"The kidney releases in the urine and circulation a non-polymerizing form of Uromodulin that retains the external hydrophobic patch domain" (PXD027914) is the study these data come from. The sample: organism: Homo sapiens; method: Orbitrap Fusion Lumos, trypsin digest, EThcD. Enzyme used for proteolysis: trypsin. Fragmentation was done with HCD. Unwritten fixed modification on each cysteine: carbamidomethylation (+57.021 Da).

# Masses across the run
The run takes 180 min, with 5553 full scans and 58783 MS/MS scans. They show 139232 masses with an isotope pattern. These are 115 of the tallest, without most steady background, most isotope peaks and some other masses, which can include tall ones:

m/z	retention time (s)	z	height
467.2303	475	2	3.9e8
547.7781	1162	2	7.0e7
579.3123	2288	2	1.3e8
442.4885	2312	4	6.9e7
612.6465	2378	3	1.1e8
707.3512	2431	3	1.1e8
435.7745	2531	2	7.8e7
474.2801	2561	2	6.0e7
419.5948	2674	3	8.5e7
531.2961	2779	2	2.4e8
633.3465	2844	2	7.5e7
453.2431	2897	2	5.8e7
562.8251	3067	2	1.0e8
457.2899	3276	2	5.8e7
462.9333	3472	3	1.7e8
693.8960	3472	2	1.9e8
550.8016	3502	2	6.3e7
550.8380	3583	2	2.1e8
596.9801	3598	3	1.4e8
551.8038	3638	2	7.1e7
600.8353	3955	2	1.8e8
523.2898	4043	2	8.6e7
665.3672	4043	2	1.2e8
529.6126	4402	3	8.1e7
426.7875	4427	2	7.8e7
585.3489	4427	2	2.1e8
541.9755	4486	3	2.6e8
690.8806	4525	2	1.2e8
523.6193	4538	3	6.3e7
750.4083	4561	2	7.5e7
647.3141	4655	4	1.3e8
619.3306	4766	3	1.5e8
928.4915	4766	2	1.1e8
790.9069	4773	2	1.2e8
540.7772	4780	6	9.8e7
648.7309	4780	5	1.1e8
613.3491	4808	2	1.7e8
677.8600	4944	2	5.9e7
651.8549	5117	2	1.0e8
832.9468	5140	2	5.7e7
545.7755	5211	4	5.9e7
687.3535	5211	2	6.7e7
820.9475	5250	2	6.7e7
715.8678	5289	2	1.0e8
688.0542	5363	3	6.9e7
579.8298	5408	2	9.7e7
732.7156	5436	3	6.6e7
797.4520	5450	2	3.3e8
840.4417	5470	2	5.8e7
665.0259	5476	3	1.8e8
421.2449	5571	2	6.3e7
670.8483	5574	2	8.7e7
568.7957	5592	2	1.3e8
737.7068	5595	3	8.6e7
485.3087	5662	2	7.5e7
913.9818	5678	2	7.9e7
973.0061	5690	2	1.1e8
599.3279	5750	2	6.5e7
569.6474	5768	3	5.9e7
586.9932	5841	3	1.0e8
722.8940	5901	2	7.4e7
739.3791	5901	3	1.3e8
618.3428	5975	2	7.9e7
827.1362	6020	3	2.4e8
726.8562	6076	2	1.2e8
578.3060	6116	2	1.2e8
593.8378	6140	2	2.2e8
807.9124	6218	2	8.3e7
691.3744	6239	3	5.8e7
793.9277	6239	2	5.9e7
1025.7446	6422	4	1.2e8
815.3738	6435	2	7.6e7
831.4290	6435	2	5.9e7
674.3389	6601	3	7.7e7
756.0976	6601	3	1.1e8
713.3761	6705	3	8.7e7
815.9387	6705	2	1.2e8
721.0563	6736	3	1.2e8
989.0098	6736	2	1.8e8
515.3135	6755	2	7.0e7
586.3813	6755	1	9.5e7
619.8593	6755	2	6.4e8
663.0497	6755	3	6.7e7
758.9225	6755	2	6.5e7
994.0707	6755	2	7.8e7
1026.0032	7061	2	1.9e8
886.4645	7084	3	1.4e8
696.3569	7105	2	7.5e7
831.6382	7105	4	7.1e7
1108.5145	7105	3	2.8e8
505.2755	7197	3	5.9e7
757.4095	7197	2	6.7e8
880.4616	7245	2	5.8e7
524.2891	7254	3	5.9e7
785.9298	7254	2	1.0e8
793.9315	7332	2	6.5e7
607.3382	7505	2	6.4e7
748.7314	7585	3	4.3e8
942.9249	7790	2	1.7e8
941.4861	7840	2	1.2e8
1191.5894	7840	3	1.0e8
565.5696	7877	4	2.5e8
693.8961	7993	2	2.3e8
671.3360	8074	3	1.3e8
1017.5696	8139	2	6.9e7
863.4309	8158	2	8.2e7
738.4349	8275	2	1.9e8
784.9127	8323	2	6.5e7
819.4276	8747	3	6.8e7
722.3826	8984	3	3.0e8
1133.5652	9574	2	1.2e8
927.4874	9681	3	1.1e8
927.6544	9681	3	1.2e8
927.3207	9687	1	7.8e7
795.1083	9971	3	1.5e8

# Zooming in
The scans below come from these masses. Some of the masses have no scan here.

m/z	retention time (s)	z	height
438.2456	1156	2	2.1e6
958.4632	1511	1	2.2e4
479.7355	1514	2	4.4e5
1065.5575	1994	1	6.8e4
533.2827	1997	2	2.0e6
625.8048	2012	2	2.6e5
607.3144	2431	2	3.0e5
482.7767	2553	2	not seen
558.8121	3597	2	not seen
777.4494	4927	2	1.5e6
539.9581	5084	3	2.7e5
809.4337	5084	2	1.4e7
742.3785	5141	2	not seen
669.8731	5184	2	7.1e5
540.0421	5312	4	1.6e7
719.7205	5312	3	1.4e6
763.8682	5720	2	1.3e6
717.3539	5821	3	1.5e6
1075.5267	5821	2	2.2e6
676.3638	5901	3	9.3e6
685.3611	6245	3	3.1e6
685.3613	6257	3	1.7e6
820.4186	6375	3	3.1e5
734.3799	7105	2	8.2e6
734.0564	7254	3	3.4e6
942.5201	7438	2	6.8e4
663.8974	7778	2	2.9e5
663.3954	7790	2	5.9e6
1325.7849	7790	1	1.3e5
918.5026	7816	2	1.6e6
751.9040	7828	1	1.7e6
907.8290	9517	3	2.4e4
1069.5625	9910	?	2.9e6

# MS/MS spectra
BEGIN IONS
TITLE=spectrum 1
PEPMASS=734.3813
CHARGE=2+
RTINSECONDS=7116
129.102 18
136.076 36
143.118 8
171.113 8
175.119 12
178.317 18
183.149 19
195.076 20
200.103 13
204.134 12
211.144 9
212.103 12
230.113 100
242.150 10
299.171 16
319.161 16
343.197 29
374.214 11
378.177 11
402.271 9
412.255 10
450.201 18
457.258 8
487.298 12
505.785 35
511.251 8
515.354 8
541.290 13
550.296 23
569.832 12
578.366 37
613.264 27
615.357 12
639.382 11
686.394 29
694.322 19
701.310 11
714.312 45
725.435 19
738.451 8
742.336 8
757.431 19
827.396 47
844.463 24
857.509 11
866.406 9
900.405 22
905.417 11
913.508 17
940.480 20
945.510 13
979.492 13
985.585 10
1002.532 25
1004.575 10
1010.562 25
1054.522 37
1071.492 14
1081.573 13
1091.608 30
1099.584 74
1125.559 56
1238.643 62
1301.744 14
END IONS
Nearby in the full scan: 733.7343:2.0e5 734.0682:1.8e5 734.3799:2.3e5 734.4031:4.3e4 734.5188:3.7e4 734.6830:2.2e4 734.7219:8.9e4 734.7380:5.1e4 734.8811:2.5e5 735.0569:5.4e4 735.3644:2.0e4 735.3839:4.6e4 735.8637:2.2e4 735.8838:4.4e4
Candidate: TQLANLLTYMDGK (confidence 99%)
Fragment ions:
mz,ion
129.102,y1-H2O
136.076,imm. Y
204.134,y2
212.103,b2-H2O
230.113,b2
299.171,internal LAN
319.161,y3
343.197,b3
450.201,y4
511.251,b5-NH3
613.264,y5
714.312,y6
827.396,y7
940.480,y8
1054.522,y9
1125.559,y10
1238.643,y11
Probable second peptide in the scan: GILQQVVAQYPGTSAAQLAQR/3 at m/z 733.73, with b2 171.113, y1 175.119, y3 374.214, b4 412.255, y4 487.298, y5 615.357, b6 639.382, y6 686.394, b7 738.451, y7 757.431, y8 844.463, y9 945.510, y10 1002.532, y11 1099.584

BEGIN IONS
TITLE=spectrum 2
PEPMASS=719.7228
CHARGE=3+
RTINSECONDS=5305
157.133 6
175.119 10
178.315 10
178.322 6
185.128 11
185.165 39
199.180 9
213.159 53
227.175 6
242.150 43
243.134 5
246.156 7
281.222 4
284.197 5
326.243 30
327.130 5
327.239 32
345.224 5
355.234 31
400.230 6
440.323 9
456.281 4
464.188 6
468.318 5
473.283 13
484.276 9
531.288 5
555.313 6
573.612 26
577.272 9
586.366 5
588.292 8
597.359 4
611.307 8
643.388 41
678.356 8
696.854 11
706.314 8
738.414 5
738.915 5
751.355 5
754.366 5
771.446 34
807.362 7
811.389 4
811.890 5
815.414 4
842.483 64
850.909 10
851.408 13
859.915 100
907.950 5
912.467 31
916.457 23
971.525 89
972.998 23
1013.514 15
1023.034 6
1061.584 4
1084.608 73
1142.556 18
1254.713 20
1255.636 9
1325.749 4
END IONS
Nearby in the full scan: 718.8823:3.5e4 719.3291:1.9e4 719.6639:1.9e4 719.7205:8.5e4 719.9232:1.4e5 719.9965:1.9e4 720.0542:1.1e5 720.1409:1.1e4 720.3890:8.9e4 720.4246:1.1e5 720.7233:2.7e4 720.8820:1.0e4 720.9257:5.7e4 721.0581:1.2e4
Candidate: IVILPNDHLETPHFEVQR (confidence 99%)
Fragment ions:
mz,ion
175.119,y1
185.165,a2
213.159,b2
326.243,b3
327.130,internal PND
464.188,internal PNDH
531.288,y4
577.272,internal PNDHL
611.307,y15(3+)
678.356,y5
696.854,y11(2+)
706.314,internal PNDHLE
754.366,y12(2+)
811.389,y13(2+)
811.890,y13(2+) M+1
815.414,y6
850.909,y14-H2O(2+)
851.408,y14-NH3(2+)
859.915,y14(2+)
907.950,y15-NH3(2+)
912.467,y7
916.457,y15(2+)
972.998,y16(2+)
1013.514,y8
1142.556,y9
1255.636,y10
Probable second peptide in the scan: IAGLLEAQGIQVAR/2 at m/z 719.92, with b2 185.128, b3 242.150, y2 246.156, y3 345.224, b4 355.234, b5 468.318, y4 473.283, y5 586.366, b6 597.359, y6 643.388, y7 771.446, y8 842.483, y9 971.525, y10 1084.608, y12 1254.713, y13 1325.749

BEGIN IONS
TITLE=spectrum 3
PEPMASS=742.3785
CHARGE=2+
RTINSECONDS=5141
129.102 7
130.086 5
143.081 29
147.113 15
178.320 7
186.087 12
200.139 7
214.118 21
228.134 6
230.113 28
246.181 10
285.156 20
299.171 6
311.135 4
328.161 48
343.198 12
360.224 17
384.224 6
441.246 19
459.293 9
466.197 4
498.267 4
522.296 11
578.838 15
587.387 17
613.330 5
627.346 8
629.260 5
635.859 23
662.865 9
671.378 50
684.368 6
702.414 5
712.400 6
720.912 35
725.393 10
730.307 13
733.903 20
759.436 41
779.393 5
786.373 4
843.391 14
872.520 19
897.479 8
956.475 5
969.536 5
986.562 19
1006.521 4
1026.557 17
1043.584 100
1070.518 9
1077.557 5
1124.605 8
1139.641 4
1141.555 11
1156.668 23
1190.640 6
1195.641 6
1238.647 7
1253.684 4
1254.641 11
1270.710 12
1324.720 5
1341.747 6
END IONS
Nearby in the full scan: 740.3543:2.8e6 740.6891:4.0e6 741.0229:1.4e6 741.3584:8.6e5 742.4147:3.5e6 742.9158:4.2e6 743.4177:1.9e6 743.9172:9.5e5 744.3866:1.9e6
Relative to scan 1, the neutral mass is about 15.99 Da heavier. Shared peaks include that scan's b2 and b3. Shifted by that mass: scan 1's y4 to 466.197, y5 to 629.260, y6 to 730.307, y7 to 843.391, y8 to 956.475.
Candidate: TQLANLLTYM(ox)DGK (confidence 90%)
Fragment ions:
mz,ion
129.102,y1-H2O
130.086,y1-NH3
147.113,y1
230.113,b2
343.198,b3
466.197,y4
629.260,y5
730.307,y6
779.393,y7-CH4SO
843.391,y7
956.475,y8
1006.521,y9-CH4SO
1070.518,y9
1077.557,y10-CH4SO
1141.555,y10
1190.640,y11-CH4SO
1254.641,y11

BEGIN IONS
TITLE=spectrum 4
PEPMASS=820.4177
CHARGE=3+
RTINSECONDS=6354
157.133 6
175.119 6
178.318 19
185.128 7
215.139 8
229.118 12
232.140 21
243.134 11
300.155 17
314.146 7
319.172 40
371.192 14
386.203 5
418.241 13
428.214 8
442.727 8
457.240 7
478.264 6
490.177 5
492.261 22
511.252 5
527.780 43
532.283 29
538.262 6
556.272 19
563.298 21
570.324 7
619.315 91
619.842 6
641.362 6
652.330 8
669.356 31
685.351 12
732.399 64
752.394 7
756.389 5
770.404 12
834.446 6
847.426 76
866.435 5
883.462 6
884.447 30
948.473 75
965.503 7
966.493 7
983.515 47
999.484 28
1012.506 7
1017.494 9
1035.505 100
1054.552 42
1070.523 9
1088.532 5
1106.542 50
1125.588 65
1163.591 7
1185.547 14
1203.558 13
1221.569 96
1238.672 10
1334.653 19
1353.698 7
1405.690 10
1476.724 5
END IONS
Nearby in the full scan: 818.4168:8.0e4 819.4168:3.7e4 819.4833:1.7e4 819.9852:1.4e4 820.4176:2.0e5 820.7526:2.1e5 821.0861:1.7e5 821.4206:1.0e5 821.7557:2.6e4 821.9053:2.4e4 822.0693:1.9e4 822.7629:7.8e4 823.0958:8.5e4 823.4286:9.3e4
Candidate: LEGQQITGGVAAIDASTDISNVSGR (confidence 99%)
Fragment ions:
mz,ion
157.133,internal AI-CO
175.119,y1
185.128,internal AI
215.139,a2
229.118,internal ID
232.140,y2
243.134,b2
300.155,b3
314.146,internal GQQ
319.172,y3
371.192,internal AAID
418.241,y4
428.214,b4
532.283,y5
538.262,b5-H2O
556.272,b5
619.315,y6
641.362,a6
652.330,b6-NH3
669.356,b6
732.399,y7
752.394,b7-H2O
770.404,b7
847.426,y8
866.435,b9-H2O
884.447,b9
948.473,y9
965.503,b10-H2O
966.493,b10-NH3
983.515,b10
1017.494,y10-H2O
1035.505,y10
1054.552,b11
1088.532,y11-H2O
1106.542,y11
1125.588,b12
1203.558,y12-H2O
1221.569,y12
1238.672,b13
1334.653,y13
1353.698,b14
1405.690,y14
1476.724,y15

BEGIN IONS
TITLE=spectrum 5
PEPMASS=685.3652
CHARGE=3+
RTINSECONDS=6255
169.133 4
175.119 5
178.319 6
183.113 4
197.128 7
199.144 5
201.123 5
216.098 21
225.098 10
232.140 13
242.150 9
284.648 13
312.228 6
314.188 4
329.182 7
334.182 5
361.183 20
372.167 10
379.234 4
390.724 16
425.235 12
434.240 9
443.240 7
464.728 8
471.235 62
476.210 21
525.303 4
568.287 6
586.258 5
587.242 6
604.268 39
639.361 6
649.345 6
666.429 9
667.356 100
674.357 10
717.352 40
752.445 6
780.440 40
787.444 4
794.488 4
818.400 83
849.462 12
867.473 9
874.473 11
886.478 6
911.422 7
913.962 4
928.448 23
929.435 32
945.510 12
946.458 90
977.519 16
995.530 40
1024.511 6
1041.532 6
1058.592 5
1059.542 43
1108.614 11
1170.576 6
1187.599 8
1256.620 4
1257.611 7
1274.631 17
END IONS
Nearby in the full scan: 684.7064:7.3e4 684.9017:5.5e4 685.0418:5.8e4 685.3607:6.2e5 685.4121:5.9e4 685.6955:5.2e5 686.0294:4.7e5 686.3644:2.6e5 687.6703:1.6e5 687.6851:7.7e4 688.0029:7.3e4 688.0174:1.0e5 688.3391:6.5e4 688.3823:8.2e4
Candidate: HSFVPVISQIQTLQDEGR (confidence 90%)
Fragment ions:
mz,ion
169.133,internal VP-CO
175.119,y1
183.113,internal IS-H2O
197.128,internal VP
201.123,internal IS
216.098,internal SQ
225.098,b2
232.140,y2
242.150,internal QI
284.648,b5(2+)
329.182,internal ISQ
334.182,b6(2+)
361.183,y3
372.167,b3
390.724,b7(2+)
425.235,b8-H2O(2+)
434.240,b8(2+)
443.240,a4
464.728,y8-H2O(2+)
471.235,b4
476.210,y4
525.303,internal PVISQ
568.287,b5
586.258,y5-H2O
587.242,y5-NH3
604.268,y5
639.361,a6
649.345,b6-H2O
667.356,b6
717.352,y6
752.445,a7
780.440,b7
818.400,y7
849.462,b8-H2O
867.473,b8
928.448,y8-H2O
929.435,y8-NH3
946.458,y8
977.519,b9-H2O
995.530,b9
1041.532,y9-H2O
1059.542,y9
1108.614,b10
1170.576,y10-NH3
1187.599,y10
1256.620,y11-H2O
1257.611,y11-NH3
1274.631,y11

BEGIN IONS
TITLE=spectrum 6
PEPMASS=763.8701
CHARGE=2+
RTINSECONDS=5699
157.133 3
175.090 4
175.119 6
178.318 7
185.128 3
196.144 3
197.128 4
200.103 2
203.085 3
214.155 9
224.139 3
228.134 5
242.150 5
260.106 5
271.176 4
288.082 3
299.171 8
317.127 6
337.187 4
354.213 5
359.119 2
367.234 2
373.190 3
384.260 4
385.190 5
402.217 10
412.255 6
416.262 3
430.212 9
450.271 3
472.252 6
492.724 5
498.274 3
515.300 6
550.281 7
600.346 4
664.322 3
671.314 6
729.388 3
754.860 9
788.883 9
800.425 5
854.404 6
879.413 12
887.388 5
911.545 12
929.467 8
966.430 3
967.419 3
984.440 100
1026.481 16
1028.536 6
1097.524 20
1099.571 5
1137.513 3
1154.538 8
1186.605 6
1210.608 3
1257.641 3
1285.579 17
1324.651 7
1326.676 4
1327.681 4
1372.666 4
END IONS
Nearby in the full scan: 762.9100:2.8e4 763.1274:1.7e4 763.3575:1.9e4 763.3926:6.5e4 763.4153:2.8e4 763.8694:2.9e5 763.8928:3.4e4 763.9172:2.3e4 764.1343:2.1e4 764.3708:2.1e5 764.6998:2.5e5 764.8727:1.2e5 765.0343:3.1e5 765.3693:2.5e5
Candidate: MAGGLLPSEGEFYR (confidence 99%)
Fragment ions:
mz,ion
175.090,a2
175.119,y1
203.085,b2
228.134,internal GGL
260.106,b3
299.171,internal AGGL
317.127,b4
402.217,a5
430.212,b5
492.724,y8(2+)
671.314,y5
754.860,precursor-H2O(2+)
887.388,y7
966.430,y8-H2O
967.419,y8-NH3
984.440,y8
1097.524,y9
1210.608,y10
1324.651,y12
Probable second peptide in the scan: IADGDLMGFDASAVEAEKPEAR/3 at m/z 764.70, with b2 185.128, y4 472.252, y5 600.346, y6 729.388, y7 800.425, y8 929.467, y9 1028.536, y10 1099.571, y11 1186.605, y12 1257.641, y13 1372.666

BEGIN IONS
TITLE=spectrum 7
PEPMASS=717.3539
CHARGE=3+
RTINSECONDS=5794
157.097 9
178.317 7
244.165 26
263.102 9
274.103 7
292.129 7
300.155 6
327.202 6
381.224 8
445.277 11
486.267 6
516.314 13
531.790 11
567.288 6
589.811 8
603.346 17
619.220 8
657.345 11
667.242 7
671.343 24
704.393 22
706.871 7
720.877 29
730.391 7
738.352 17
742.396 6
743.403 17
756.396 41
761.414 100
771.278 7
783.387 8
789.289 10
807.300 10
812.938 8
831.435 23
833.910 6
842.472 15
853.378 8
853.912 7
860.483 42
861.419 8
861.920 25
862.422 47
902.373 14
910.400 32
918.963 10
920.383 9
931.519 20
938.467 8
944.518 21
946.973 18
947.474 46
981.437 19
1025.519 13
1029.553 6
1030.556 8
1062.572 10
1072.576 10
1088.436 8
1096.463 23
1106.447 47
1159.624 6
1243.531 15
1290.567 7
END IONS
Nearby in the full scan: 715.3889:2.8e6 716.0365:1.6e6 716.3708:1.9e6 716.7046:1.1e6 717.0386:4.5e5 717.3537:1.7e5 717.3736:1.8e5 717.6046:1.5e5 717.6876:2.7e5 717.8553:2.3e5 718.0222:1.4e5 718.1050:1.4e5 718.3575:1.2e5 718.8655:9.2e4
Candidate: SGETEDSTIADLAVGTSAGQIK (confidence 99%)
Fragment ions:
mz,ion
274.103,b3
300.155,internal IAD
445.277,y4
516.314,y5
603.346,y6
619.220,b6
704.393,y7
743.403,y8-H2O
761.414,y8
789.289,b8-H2O
807.300,b8
842.472,y9-H2O
860.483,y9
902.373,b9-H2O
920.383,b9
931.519,y10
1088.436,b11-H2O
1106.447,b11
1159.624,y12
1290.567,b13
Probable second peptide in the scan: ANKDLLDHGTLYVAIFDAGDGNADHPK/4 at m/z 717.60, with y2 244.165, y3 381.224, y5 567.288, y7 738.352, y8 853.378, y9 910.400, y10 981.437, y11 1096.463, y12 1243.531

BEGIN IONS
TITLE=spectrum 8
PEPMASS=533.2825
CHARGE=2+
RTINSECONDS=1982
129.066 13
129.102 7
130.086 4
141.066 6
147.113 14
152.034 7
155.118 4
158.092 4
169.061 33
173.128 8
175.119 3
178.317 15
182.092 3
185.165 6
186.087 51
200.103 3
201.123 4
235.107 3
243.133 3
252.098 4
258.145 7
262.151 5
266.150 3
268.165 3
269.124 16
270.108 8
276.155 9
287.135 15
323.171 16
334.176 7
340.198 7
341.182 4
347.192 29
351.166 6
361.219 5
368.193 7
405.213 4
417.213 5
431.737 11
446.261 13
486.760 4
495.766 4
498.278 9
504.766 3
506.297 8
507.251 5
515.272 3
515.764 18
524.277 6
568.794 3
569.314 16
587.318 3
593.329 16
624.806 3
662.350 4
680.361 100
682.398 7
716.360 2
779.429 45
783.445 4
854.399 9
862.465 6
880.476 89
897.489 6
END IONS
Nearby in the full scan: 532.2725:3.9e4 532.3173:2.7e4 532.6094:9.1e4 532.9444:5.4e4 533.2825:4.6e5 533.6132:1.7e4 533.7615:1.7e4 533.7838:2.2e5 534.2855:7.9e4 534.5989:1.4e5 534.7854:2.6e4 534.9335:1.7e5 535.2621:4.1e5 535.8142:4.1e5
Candidate: GQTVSFVAEK (confidence 99%)
Fragment ions:
mz,ion
129.102,y1-H2O
130.086,y1-NH3
147.113,y1
158.092,a2
169.061,b2-NH3
173.128,internal TV-CO
186.087,b2
201.123,internal TV
235.107,internal SF
258.145,y2-H2O
269.124,b3-H2O
270.108,b3-NH3
276.155,y2
287.135,b3
334.176,internal VSF
347.192,y3
368.193,b4-H2O
405.213,internal SFVA
431.737,y8-H2O(2+)
446.261,y4
495.766,y9-H2O(2+)
504.766,y9(2+)
524.277,precursor-H2O(2+)
593.329,y5
662.350,y6-H2O
680.361,y6
779.429,y7
862.465,y8-H2O
880.476,y8

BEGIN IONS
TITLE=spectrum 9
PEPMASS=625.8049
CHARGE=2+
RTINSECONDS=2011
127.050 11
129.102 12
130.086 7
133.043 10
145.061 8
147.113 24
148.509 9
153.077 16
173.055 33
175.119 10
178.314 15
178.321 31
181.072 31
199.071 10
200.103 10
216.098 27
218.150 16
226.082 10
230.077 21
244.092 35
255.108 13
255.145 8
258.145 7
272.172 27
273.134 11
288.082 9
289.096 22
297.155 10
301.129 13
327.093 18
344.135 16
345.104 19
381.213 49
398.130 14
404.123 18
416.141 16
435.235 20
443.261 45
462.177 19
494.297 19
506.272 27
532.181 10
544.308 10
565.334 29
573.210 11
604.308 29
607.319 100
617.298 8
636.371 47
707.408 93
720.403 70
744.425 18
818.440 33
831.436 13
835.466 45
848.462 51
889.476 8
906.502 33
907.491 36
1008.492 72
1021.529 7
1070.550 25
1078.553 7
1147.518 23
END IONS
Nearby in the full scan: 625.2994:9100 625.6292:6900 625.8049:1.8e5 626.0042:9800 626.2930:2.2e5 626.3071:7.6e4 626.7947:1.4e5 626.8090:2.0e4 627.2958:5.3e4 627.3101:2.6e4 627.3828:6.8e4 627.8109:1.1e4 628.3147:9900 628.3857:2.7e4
Candidate: GDGDAQAAAIYAK (confidence 99%)
Fragment ions:
mz,ion
129.102,y1-H2O
130.086,y1-NH3
145.061,a2
147.113,y1
173.055,b2
218.150,y2
230.077,b3
244.092,internal GDA
288.082,internal DGD
327.093,b4-H2O
345.104,b4
381.213,y3
398.130,b5-H2O
416.141,b5
494.297,y4
565.334,y5
636.371,y6
707.408,y7
818.440,y8-NH3
835.466,y8
889.476,y9-NH3
906.502,y9
1021.529,y10
1078.553,y11

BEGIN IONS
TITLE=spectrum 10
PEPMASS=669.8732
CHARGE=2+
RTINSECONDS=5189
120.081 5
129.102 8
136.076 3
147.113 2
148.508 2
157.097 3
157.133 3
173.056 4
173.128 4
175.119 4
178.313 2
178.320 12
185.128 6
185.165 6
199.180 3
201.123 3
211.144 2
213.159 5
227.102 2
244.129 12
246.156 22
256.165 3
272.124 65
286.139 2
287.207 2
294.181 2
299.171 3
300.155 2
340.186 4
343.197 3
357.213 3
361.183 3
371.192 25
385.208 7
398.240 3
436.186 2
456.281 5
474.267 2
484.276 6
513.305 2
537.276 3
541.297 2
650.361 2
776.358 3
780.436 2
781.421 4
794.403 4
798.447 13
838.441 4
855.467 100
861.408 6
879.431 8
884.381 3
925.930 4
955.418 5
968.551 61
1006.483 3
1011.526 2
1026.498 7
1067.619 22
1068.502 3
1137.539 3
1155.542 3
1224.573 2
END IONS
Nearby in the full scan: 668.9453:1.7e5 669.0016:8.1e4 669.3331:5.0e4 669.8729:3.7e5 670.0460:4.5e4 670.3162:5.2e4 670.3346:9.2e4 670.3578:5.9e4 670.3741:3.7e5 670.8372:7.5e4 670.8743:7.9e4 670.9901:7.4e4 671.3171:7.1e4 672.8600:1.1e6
Candidate: DGVVLGQPVLDAR (confidence 99%)
Fragment ions:
mz,ion
129.102,internal GV-CO
157.097,internal GV
173.056,b2
175.119,y1
185.165,internal VL-CO
213.159,internal VL
244.129,a3
246.156,y2
256.165,internal GVV
272.124,b3
299.171,internal LGQ
300.155,internal LDA
343.197,a4
361.183,y3
371.192,b4
398.240,internal VLGQ
456.281,a5
474.267,y4
484.276,b5
513.305,a6
541.297,b6
780.436,y7-H2O
781.421,y7-NH3
798.447,y7
838.441,y8-NH3
855.467,y8
968.551,y9
1067.619,y10

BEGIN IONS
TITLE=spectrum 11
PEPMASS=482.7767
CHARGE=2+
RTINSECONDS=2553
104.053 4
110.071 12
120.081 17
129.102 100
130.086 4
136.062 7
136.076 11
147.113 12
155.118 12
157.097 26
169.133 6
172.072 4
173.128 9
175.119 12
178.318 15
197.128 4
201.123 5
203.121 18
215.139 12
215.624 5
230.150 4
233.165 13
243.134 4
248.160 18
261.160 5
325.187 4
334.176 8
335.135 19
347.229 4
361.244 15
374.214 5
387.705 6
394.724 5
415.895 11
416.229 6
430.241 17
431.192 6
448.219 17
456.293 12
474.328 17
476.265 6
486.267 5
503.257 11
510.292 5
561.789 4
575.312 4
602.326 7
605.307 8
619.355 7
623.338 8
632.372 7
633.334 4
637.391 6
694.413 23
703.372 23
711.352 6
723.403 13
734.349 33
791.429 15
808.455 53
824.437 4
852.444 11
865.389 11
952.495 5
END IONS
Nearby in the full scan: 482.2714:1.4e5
Candidate: GVNGYLITK (confidence 99%)
Fragment ions:
mz,ion
129.102,a2
130.086,y1-NH3
136.076,imm. Y
147.113,y1
157.097,b2
230.150,y2-H2O
248.160,y2
334.176,internal GYL
335.135,internal NGY
361.244,y3
448.219,internal NGYL
474.328,y4
637.391,y5
694.413,y6
791.429,y7-NH3
808.455,y7
Probable second peptide in the scan: FLTVEGAAR/2 at m/z 482.27, with y1 175.119, b2 261.160, y4 374.214, y5 503.257, y6 602.326, y7 703.372

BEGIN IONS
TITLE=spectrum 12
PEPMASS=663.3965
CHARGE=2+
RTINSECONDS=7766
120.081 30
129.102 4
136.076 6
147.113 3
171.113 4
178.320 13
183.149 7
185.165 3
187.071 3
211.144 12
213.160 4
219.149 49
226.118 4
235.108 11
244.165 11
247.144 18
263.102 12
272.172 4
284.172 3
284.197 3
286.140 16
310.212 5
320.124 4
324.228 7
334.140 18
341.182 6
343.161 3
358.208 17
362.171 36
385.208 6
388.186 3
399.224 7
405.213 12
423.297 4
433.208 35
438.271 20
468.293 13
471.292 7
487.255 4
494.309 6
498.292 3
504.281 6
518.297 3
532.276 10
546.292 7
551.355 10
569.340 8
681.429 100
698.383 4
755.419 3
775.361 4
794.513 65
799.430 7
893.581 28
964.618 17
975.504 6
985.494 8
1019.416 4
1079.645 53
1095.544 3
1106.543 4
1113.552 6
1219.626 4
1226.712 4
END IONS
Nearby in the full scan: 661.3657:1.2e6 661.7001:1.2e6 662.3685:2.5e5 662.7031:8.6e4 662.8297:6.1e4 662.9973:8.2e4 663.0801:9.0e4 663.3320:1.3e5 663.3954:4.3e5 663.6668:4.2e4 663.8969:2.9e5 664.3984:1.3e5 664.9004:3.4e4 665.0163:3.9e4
Candidate: VFDAVLPLLNPK (confidence 99%)
Fragment ions:
mz,ion
120.081,imm. F
129.102,y1-H2O
147.113,y1
171.113,internal AV
183.149,internal LP-CO
185.165,internal VL-CO
187.071,internal DA
211.144,internal LP
213.160,internal VL
219.149,a2
235.108,internal FD-CO
244.165,y2
247.144,b2
263.102,internal FD
284.197,internal AVL
286.140,internal DAV
310.212,internal VLP
324.228,internal LPL
334.140,internal FDA
341.182,y3-NH3
358.208,y3
362.171,b3
399.224,internal DAVL
405.213,a4
423.297,internal VLPL
433.208,b4
438.271,internal PLLN
471.292,y4
504.281,a5
532.276,b5
681.429,y6
794.513,y7
893.581,y8
964.618,y9
1079.645,y10
1226.712,y11
Probable second peptide in the scan: EFRQDNNDTPLVLMGYFNPIHK/4 at m/z 662.83, with y2 284.172, y4 494.309, y6 755.419, y8 975.504, b8 1019.416, y9 1106.543, y10 1219.626

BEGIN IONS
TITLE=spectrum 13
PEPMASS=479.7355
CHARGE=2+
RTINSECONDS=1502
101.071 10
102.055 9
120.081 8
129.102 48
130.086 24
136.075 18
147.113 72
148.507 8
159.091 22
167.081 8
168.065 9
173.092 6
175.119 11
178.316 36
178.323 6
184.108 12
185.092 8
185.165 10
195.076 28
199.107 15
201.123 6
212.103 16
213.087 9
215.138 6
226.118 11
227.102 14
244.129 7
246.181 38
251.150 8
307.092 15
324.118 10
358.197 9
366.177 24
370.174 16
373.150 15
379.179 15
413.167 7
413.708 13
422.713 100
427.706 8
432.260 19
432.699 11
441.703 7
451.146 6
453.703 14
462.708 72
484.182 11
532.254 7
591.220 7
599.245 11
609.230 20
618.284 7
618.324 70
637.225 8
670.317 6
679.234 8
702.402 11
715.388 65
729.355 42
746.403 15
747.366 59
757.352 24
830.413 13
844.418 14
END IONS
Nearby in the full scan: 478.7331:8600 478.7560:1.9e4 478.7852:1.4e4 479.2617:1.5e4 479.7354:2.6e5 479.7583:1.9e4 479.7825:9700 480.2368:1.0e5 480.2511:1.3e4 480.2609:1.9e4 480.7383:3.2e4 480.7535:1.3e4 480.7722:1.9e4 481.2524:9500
Candidate: NPEGEWVK (confidence 99%)
Fragment ions:
mz,ion
102.055,imm. E
129.102,y1-H2O
130.086,y1-NH3
147.113,y1
159.091,imm. W
184.108,a2
195.076,b2-NH3
199.107,internal PE-CO
212.103,b2
227.102,internal PE
246.181,y2
324.118,b3-NH3
373.150,internal GEW
413.167,internal PEGE
413.708,y7-H2O(2+)
422.713,y7(2+)
432.260,y3
599.245,internal PEGEW
618.324,y5
729.355,y6-H2O
747.366,y6
844.418,y7

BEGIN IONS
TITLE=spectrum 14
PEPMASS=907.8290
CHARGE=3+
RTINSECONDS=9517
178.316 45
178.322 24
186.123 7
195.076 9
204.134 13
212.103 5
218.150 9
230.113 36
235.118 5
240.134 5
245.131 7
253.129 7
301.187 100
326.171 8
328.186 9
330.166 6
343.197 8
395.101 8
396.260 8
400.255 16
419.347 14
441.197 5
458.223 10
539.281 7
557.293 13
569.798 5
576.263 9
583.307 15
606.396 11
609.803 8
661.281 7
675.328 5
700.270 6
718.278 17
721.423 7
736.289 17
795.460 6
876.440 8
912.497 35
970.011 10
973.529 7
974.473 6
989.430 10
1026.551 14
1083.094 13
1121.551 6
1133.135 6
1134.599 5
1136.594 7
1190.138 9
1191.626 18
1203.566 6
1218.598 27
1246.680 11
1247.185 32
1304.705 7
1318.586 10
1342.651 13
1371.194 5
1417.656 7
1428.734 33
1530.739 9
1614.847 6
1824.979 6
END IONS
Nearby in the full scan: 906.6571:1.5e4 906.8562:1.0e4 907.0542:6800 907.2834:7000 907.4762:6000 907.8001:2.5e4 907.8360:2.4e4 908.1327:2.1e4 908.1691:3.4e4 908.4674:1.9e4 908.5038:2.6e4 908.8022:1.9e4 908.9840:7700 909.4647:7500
Candidate: TQLDVIIDPLGKPIPFGEIVGDADAK (confidence 99%)
Fragment ions:
mz,ion
212.103,b2-H2O
218.150,y2
230.113,b2
326.171,b3-NH3
328.186,internal LDV
343.197,b3
396.260,internal PLGK
441.197,b4-NH3
458.223,b4
539.281,b5-H2O
557.293,b5
576.263,y6
606.396,internal PLGKPI
609.803,y12(2+)
675.328,y7
912.497,y18(2+)
970.011,y19(2+)
974.473,y10
1026.551,y20(2+)
1083.094,y21(2+)
1121.551,y11
1190.138,y23(2+)
1218.598,y12
1246.680,y24(2+)
1247.185,y24(2+) M+1
1428.734,y14

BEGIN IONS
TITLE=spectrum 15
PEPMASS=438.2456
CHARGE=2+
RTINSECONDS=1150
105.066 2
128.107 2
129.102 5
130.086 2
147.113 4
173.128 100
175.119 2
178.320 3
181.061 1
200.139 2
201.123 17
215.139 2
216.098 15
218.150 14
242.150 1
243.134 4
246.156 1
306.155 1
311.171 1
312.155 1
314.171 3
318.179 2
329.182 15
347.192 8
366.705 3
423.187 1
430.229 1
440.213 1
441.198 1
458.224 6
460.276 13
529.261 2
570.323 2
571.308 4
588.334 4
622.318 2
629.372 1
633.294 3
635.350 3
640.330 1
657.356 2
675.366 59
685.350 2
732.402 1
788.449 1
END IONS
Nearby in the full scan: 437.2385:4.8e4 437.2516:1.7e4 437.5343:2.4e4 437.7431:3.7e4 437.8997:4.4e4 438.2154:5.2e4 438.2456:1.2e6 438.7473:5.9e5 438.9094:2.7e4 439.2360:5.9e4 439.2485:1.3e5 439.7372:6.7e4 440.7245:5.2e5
Candidate: SLSQLEAK (confidence 50%); SLSQIEAK (confidence 50%)
Fragment ions (first sequence):
mz,ion
129.102,y1-H2O
130.086,y1-NH3
147.113,y1
173.128,a2
200.139,y2-H2O
201.123,b2
215.139,internal LE-CO
216.098,internal SQ
218.150,y2
242.150,internal QL
243.134,internal LE
314.171,internal LEA
329.182,y3-H2O
347.192,y3
458.224,internal SQLE
460.276,y4
570.323,y5-H2O
571.308,y5-NH3
588.334,y5
640.330,b6-H2O
657.356,y6-H2O
675.366,y6
788.449,y7

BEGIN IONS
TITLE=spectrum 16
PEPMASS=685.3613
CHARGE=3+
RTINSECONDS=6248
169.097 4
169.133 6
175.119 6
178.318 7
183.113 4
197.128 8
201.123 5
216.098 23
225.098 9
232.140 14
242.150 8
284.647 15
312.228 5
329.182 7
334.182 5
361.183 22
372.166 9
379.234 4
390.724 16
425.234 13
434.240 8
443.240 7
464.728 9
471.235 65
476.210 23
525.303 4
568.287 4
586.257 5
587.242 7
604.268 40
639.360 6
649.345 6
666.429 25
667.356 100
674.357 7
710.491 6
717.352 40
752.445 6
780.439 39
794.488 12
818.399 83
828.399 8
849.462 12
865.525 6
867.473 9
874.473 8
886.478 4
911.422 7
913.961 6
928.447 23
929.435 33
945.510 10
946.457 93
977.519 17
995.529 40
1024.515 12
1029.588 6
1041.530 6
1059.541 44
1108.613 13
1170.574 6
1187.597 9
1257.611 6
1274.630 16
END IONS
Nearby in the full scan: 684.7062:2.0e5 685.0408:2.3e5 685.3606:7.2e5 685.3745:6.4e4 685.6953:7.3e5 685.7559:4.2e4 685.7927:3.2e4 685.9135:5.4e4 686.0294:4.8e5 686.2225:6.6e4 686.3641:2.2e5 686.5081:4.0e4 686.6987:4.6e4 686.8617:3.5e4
The same precursor as scan 5 and at about the same time. Shared peaks include scan 5's y4, y5, y6, y7, y8, y9, y10 and y11.
Candidate: HSFVPVISQIQTLQDEGR (confidence 99%)
Fragment ions:
mz,ion
169.133,internal VP-CO
175.119,y1
183.113,internal IS-H2O
197.128,internal VP
201.123,internal IS
216.098,internal SQ
225.098,b2
232.140,y2
242.150,internal QI
284.647,b5(2+)
329.182,internal ISQ
334.182,b6(2+)
361.183,y3
372.166,b3
390.724,b7(2+)
425.234,b8-H2O(2+)
434.240,b8(2+)
443.240,a4
464.728,y8-H2O(2+)
471.235,b4
476.210,y4
525.303,internal PVISQ
568.287,b5
586.257,y5-H2O
587.242,y5-NH3
604.268,y5
639.360,a6
649.345,b6-H2O
667.356,b6
717.352,y6
752.445,a7
780.439,b7
818.399,y7
849.462,b8-H2O
867.473,b8
928.447,y8-H2O
929.435,y8-NH3
946.457,y8
977.519,b9-H2O
995.529,b9
1041.530,y9-H2O
1059.541,y9
1108.613,b10
1170.574,y10-NH3
1187.597,y10
1257.611,y11-NH3
1274.630,y11

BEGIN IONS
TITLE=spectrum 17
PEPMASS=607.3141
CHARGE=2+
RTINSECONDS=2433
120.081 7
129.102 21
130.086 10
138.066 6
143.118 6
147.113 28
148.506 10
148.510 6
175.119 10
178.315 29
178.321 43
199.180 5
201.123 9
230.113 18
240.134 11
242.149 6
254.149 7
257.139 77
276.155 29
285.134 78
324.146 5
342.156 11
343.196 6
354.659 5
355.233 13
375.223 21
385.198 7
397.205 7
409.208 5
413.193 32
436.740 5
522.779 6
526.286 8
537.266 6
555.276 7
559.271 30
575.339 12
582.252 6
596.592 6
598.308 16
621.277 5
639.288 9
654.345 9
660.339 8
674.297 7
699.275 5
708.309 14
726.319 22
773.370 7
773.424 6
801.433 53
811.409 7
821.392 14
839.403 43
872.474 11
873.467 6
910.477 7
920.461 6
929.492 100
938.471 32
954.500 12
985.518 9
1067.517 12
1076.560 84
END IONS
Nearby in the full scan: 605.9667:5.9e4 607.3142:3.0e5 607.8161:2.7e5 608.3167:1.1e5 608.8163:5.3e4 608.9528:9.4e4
Candidate: HFGAPESLVEK (confidence 99%)
Fragment ions:
mz,ion
120.081,imm. F
129.102,y1-H2O
130.086,y1-NH3
147.113,y1
201.123,internal SL
257.139,a2
276.155,y2
285.134,b2
324.146,b3-H2O
342.156,b3
354.659,b7-H2O(2+)
375.223,y3
385.198,a4
413.193,b4
436.740,y8(2+)
526.286,internal PESLV
575.339,y5
598.308,precursor-H2O(2+)
621.277,b6-H2O
639.288,b6
708.309,b7-H2O
726.319,b7
801.433,y7
811.409,a8
821.392,b8-H2O
839.403,b8
872.474,y8
910.477,a9
920.461,b9-H2O
929.492,y9
938.471,b9
1067.517,b10
1076.560,y10

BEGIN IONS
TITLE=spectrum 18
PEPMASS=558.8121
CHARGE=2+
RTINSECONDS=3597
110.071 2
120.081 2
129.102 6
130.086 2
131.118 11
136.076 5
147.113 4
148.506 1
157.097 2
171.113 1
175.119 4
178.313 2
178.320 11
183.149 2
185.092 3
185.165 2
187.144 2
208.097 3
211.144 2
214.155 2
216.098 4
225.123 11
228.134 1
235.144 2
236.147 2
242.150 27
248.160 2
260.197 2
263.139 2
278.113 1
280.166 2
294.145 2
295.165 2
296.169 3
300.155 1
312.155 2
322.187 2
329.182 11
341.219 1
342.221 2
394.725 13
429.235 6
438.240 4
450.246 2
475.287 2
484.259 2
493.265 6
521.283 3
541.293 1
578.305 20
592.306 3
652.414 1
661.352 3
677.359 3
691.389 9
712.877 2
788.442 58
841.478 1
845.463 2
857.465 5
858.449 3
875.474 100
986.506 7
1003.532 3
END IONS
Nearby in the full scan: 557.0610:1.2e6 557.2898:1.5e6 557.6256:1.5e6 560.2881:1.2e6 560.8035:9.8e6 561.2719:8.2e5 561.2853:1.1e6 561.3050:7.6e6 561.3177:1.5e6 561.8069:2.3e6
Candidate: IQSPLGAQFR (confidence 99%)
Fragment ions:
mz,ion
120.081,imm. F
157.097,internal SP-CO
171.113,internal LG
175.119,y1
183.149,internal PL-CO
185.092,internal SP
211.144,internal PL
214.155,a2
216.098,internal QS
225.123,b2-NH3
242.150,b2
312.155,b3-NH3
322.187,y2
329.182,b3
394.725,y7(2+)
429.235,y8-H2O(2+)
438.240,y8(2+)
450.246,y3
493.265,y9-H2O(2+)
521.283,y4
578.305,y5
691.389,y6
788.442,y7
857.465,y8-H2O
858.449,y8-NH3
875.474,y8
986.506,y9-NH3
1003.532,y9

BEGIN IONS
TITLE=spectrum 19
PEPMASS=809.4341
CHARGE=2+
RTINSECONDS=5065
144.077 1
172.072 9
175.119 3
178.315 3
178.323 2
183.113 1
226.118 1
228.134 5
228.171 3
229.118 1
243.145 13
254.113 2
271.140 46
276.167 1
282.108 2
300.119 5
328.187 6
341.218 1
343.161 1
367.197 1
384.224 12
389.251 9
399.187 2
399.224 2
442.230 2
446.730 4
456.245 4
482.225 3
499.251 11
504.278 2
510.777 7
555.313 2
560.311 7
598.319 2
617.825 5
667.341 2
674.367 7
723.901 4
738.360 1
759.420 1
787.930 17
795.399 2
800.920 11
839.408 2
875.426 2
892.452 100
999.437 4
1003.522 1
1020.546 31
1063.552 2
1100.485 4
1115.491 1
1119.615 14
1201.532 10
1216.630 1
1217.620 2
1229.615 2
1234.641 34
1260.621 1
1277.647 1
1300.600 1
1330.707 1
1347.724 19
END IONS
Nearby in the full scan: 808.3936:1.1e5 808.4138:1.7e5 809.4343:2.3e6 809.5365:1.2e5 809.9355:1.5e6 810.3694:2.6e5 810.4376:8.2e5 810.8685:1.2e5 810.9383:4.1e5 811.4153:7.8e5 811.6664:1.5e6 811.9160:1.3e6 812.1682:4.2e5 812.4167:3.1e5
Candidate: (carb)-GAVIDVKPQYDITR (confidence 85%)
Fragment ions:
mz,ion
144.077,a2
172.072,b2
175.119,y1
226.118,internal PQ
228.171,internal VK
229.118,internal ID
243.145,a3
271.140,b3
276.167,y2
328.187,internal VID
384.224,b4
389.251,y3
399.224,internal AVID
446.730,y7(2+)
499.251,b5
504.278,y4
510.777,y8(2+)
560.311,y9(2+)
598.319,b6
617.825,y10(2+)
667.341,y5
674.367,y11(2+)
723.901,y12(2+)
759.420,y13(2+)
795.399,y6
800.920,precursor-NH3(2+)
875.426,y7-NH3
892.452,y7
1003.522,y8-NH3
1020.546,y8
1119.615,y9
1216.630,y10-H2O
1217.620,y10-NH3
1229.615,b11
1234.641,y10
1330.707,y11-NH3
1347.724,y11

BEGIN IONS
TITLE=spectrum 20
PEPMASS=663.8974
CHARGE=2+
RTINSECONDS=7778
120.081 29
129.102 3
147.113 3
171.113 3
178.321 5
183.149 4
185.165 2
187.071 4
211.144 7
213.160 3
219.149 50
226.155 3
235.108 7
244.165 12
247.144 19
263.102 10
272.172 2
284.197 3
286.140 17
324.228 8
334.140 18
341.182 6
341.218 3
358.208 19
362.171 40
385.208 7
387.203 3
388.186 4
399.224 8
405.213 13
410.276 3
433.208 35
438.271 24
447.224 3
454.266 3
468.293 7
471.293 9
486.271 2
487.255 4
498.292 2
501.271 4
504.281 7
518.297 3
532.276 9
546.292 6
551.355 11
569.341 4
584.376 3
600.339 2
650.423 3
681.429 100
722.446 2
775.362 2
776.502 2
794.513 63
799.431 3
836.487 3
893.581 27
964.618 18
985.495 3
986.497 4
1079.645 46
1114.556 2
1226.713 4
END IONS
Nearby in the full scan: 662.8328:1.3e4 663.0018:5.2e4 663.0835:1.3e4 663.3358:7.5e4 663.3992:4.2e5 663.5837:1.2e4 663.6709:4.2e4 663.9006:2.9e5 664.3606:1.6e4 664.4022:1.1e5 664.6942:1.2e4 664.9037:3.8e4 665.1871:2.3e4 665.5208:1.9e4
Candidate: VFDAVLPLLNPK via the M+1 peak (confidence 99%)
Fragment ions:
mz,ion
120.081,imm. F
129.102,y1-H2O
147.113,y1
171.113,internal AV
183.149,internal LP-CO
185.165,internal VL-CO
187.071,internal DA
211.144,internal LP
213.160,internal VL
219.149,a2
226.155,y2-H2O
235.108,internal FD-CO
244.165,y2
247.144,b2
263.102,internal FD
284.197,internal AVL
286.140,internal DAV
324.228,internal LPL
334.140,internal FDA
341.182,y3-NH3
341.218,y6(2+)
358.208,y3
362.171,b3
399.224,internal DAVL
405.213,a4
433.208,b4
438.271,internal PLLN
454.266,y4-NH3
471.293,y4
504.281,a5
532.276,b5
584.376,y5
681.429,y6
794.513,y7
893.581,y8
964.618,y9
1079.645,y10
1226.713,y11

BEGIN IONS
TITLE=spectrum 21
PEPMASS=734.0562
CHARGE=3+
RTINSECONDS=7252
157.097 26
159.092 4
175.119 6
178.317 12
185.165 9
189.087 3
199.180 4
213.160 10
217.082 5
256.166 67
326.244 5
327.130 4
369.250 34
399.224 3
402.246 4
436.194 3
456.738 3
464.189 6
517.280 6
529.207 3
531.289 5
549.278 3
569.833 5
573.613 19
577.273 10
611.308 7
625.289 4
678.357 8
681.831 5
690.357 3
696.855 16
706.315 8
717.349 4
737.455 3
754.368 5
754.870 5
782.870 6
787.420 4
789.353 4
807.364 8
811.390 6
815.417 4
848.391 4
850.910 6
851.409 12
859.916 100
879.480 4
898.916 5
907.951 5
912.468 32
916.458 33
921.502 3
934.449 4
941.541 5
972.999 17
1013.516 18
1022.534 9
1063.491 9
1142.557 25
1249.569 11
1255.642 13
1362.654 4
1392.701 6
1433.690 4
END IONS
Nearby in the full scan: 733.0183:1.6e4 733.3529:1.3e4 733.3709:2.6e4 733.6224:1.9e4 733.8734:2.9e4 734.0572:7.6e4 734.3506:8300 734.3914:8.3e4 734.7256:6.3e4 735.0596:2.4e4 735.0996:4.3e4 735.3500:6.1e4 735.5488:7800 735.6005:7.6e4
Against scan 2, the neutral mass is about 43.00 Da heavier. The peaks in common include scan 2's y10, y11(2+), y12(2+), y13(2+), y14(2+), y15(2+), y15(3+) and y16(2+). Shifted by that mass: scan 2's b2 to 256.166, b3 to 369.250.
Candidate: (carb)-IVILPNDHLETPHFEVQR (confidence 90%)
Fragment ions:
mz,ion
157.097,b1
175.119,y1
185.165,internal VI-CO
213.160,internal VI
256.166,b2
326.244,internal VIL
327.130,internal PND
369.250,b3
402.246,y3
456.738,y7(2+)
464.189,internal PNDH
531.289,y4
577.273,internal PNDHL
611.308,y15(3+)
678.357,y5
696.855,y11(2+)
706.315,internal PNDHLE
754.368,y12(2+)
754.870,y12(2+) M+1
811.390,y13(2+)
815.417,y6
850.910,y14-H2O(2+)
851.409,y14-NH3(2+)
859.916,y14(2+)
907.951,y15-NH3(2+)
912.468,y7
916.458,y15(2+)
972.999,y16(2+)
1013.516,y8
1022.534,y17(2+)
1142.557,y9
1255.642,y10
1392.701,y11

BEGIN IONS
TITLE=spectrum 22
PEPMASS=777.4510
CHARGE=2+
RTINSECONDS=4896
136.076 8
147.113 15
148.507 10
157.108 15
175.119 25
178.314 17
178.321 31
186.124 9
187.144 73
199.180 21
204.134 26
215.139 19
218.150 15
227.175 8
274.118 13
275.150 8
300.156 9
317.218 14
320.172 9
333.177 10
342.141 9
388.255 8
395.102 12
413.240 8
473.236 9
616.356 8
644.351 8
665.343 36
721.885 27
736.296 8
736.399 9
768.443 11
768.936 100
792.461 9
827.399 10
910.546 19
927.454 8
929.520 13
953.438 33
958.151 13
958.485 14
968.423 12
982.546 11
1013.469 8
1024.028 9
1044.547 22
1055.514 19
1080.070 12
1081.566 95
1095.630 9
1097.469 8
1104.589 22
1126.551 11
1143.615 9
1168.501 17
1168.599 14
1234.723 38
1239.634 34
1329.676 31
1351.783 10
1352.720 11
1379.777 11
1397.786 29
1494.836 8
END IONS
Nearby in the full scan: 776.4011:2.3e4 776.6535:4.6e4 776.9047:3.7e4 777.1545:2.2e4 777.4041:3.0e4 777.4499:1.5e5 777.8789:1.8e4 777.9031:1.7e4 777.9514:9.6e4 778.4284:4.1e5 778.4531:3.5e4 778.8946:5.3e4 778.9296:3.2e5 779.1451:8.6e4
Candidate: RYPNLPIQIGGGIR (confidence 90%)
Fragment ions:
mz,ion
136.076,imm. Y
157.108,y1-H2O
175.119,y1
320.172,b2
616.356,a5
644.351,b5
768.443,precursor-H2O(2+)
768.936,precursor-NH3(2+)
910.546,y9
982.546,b8
1095.630,b9
1234.723,y12
1351.783,a13
1379.777,b13
1397.786,y13

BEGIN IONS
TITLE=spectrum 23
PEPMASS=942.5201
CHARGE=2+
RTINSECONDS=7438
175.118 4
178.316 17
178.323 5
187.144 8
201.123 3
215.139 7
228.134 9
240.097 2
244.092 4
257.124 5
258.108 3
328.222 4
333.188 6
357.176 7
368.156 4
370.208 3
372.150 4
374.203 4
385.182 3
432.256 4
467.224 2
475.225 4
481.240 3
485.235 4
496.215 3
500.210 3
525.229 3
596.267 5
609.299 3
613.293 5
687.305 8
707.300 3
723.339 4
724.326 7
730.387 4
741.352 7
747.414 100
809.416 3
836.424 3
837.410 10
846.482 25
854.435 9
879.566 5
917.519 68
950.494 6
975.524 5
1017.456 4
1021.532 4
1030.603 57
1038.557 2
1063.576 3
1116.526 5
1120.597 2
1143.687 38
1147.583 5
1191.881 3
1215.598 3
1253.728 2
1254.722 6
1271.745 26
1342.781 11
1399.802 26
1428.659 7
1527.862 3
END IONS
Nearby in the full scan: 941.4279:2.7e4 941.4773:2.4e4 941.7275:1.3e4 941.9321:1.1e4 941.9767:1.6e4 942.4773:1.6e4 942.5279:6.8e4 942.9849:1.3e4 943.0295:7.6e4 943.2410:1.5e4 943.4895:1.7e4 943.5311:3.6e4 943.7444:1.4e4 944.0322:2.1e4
Candidate: LNEQGAQLIAVPAFVTGR (confidence 99%)
Fragment ions:
mz,ion
175.118,y1
201.123,internal VT
228.134,b2
240.097,internal EQ-H2O
244.092,internal NE
257.124,internal QGA
258.108,internal EQ
333.188,y3
357.176,b3
370.208,internal GAQL
372.150,internal NEQ
385.182,internal QGAQ
432.256,y4
467.224,b4-H2O
485.235,b4
525.229,b5-NH3
596.267,b6-NH3
613.293,b6
723.339,b7-H2O
724.326,b7-NH3
730.387,y7-NH3
741.352,b7
747.414,y7
836.424,b8-H2O
837.410,b8-NH3
846.482,y8
854.435,b8
917.519,y9
950.494,b9-NH3
1021.532,b10-NH3
1030.603,y10
1038.557,b10
1120.597,b11-NH3
1143.687,y11
1253.728,y12-H2O
1254.722,y12-NH3
1271.745,y12
1342.781,y13
1399.802,y14
1527.862,y15

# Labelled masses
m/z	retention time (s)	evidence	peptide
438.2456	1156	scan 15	SLSQLEAK (I or L uncertain)
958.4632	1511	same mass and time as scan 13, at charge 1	NPEGEWVK
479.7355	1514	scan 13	NPEGEWVK
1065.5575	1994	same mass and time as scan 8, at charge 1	GQTVSFVAEK
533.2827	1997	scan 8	GQTVSFVAEK
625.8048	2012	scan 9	GDGDAQAAAIYAK
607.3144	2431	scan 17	HFGAPESLVEK
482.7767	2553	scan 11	GVNGYLITK
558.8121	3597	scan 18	IQSPLGAQFR
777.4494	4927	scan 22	RYPNLPIQIGGGIR
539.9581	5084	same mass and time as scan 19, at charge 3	(carb)-GAVIDVKPQYDITR
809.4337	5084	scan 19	(carb)-GAVIDVKPQYDITR
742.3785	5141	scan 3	TQLANLLTYM(ox)DGK
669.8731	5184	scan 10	DGVVLGQPVLDAR
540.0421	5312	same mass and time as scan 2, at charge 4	IVILPNDHLETPHFEVQR
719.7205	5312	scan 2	IVILPNDHLETPHFEVQR
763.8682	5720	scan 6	MAGGLLPSEGEFYR
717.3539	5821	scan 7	SGETEDSTIADLAVGTSAGQIK
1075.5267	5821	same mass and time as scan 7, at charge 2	SGETEDSTIADLAVGTSAGQIK
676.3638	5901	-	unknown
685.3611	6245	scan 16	HSFVPVISQIQTLQDEGR
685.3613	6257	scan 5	HSFVPVISQIQTLQDEGR
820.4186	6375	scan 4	LEGQQITGGVAAIDASTDISNVSGR
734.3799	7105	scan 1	TQLANLLTYMDGK
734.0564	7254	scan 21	(carb)-IVILPNDHLETPHFEVQR
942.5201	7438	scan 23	LNEQGAQLIAVPAFVTGR
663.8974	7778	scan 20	VFDAVLPLLNPK via the M+1 peak
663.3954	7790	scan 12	VFDAVLPLLNPK
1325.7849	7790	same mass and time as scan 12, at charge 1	VFDAVLPLLNPK
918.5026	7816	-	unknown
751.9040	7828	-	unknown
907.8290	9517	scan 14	TQLDVIIDPLGKPIPFGEIVGDADAK
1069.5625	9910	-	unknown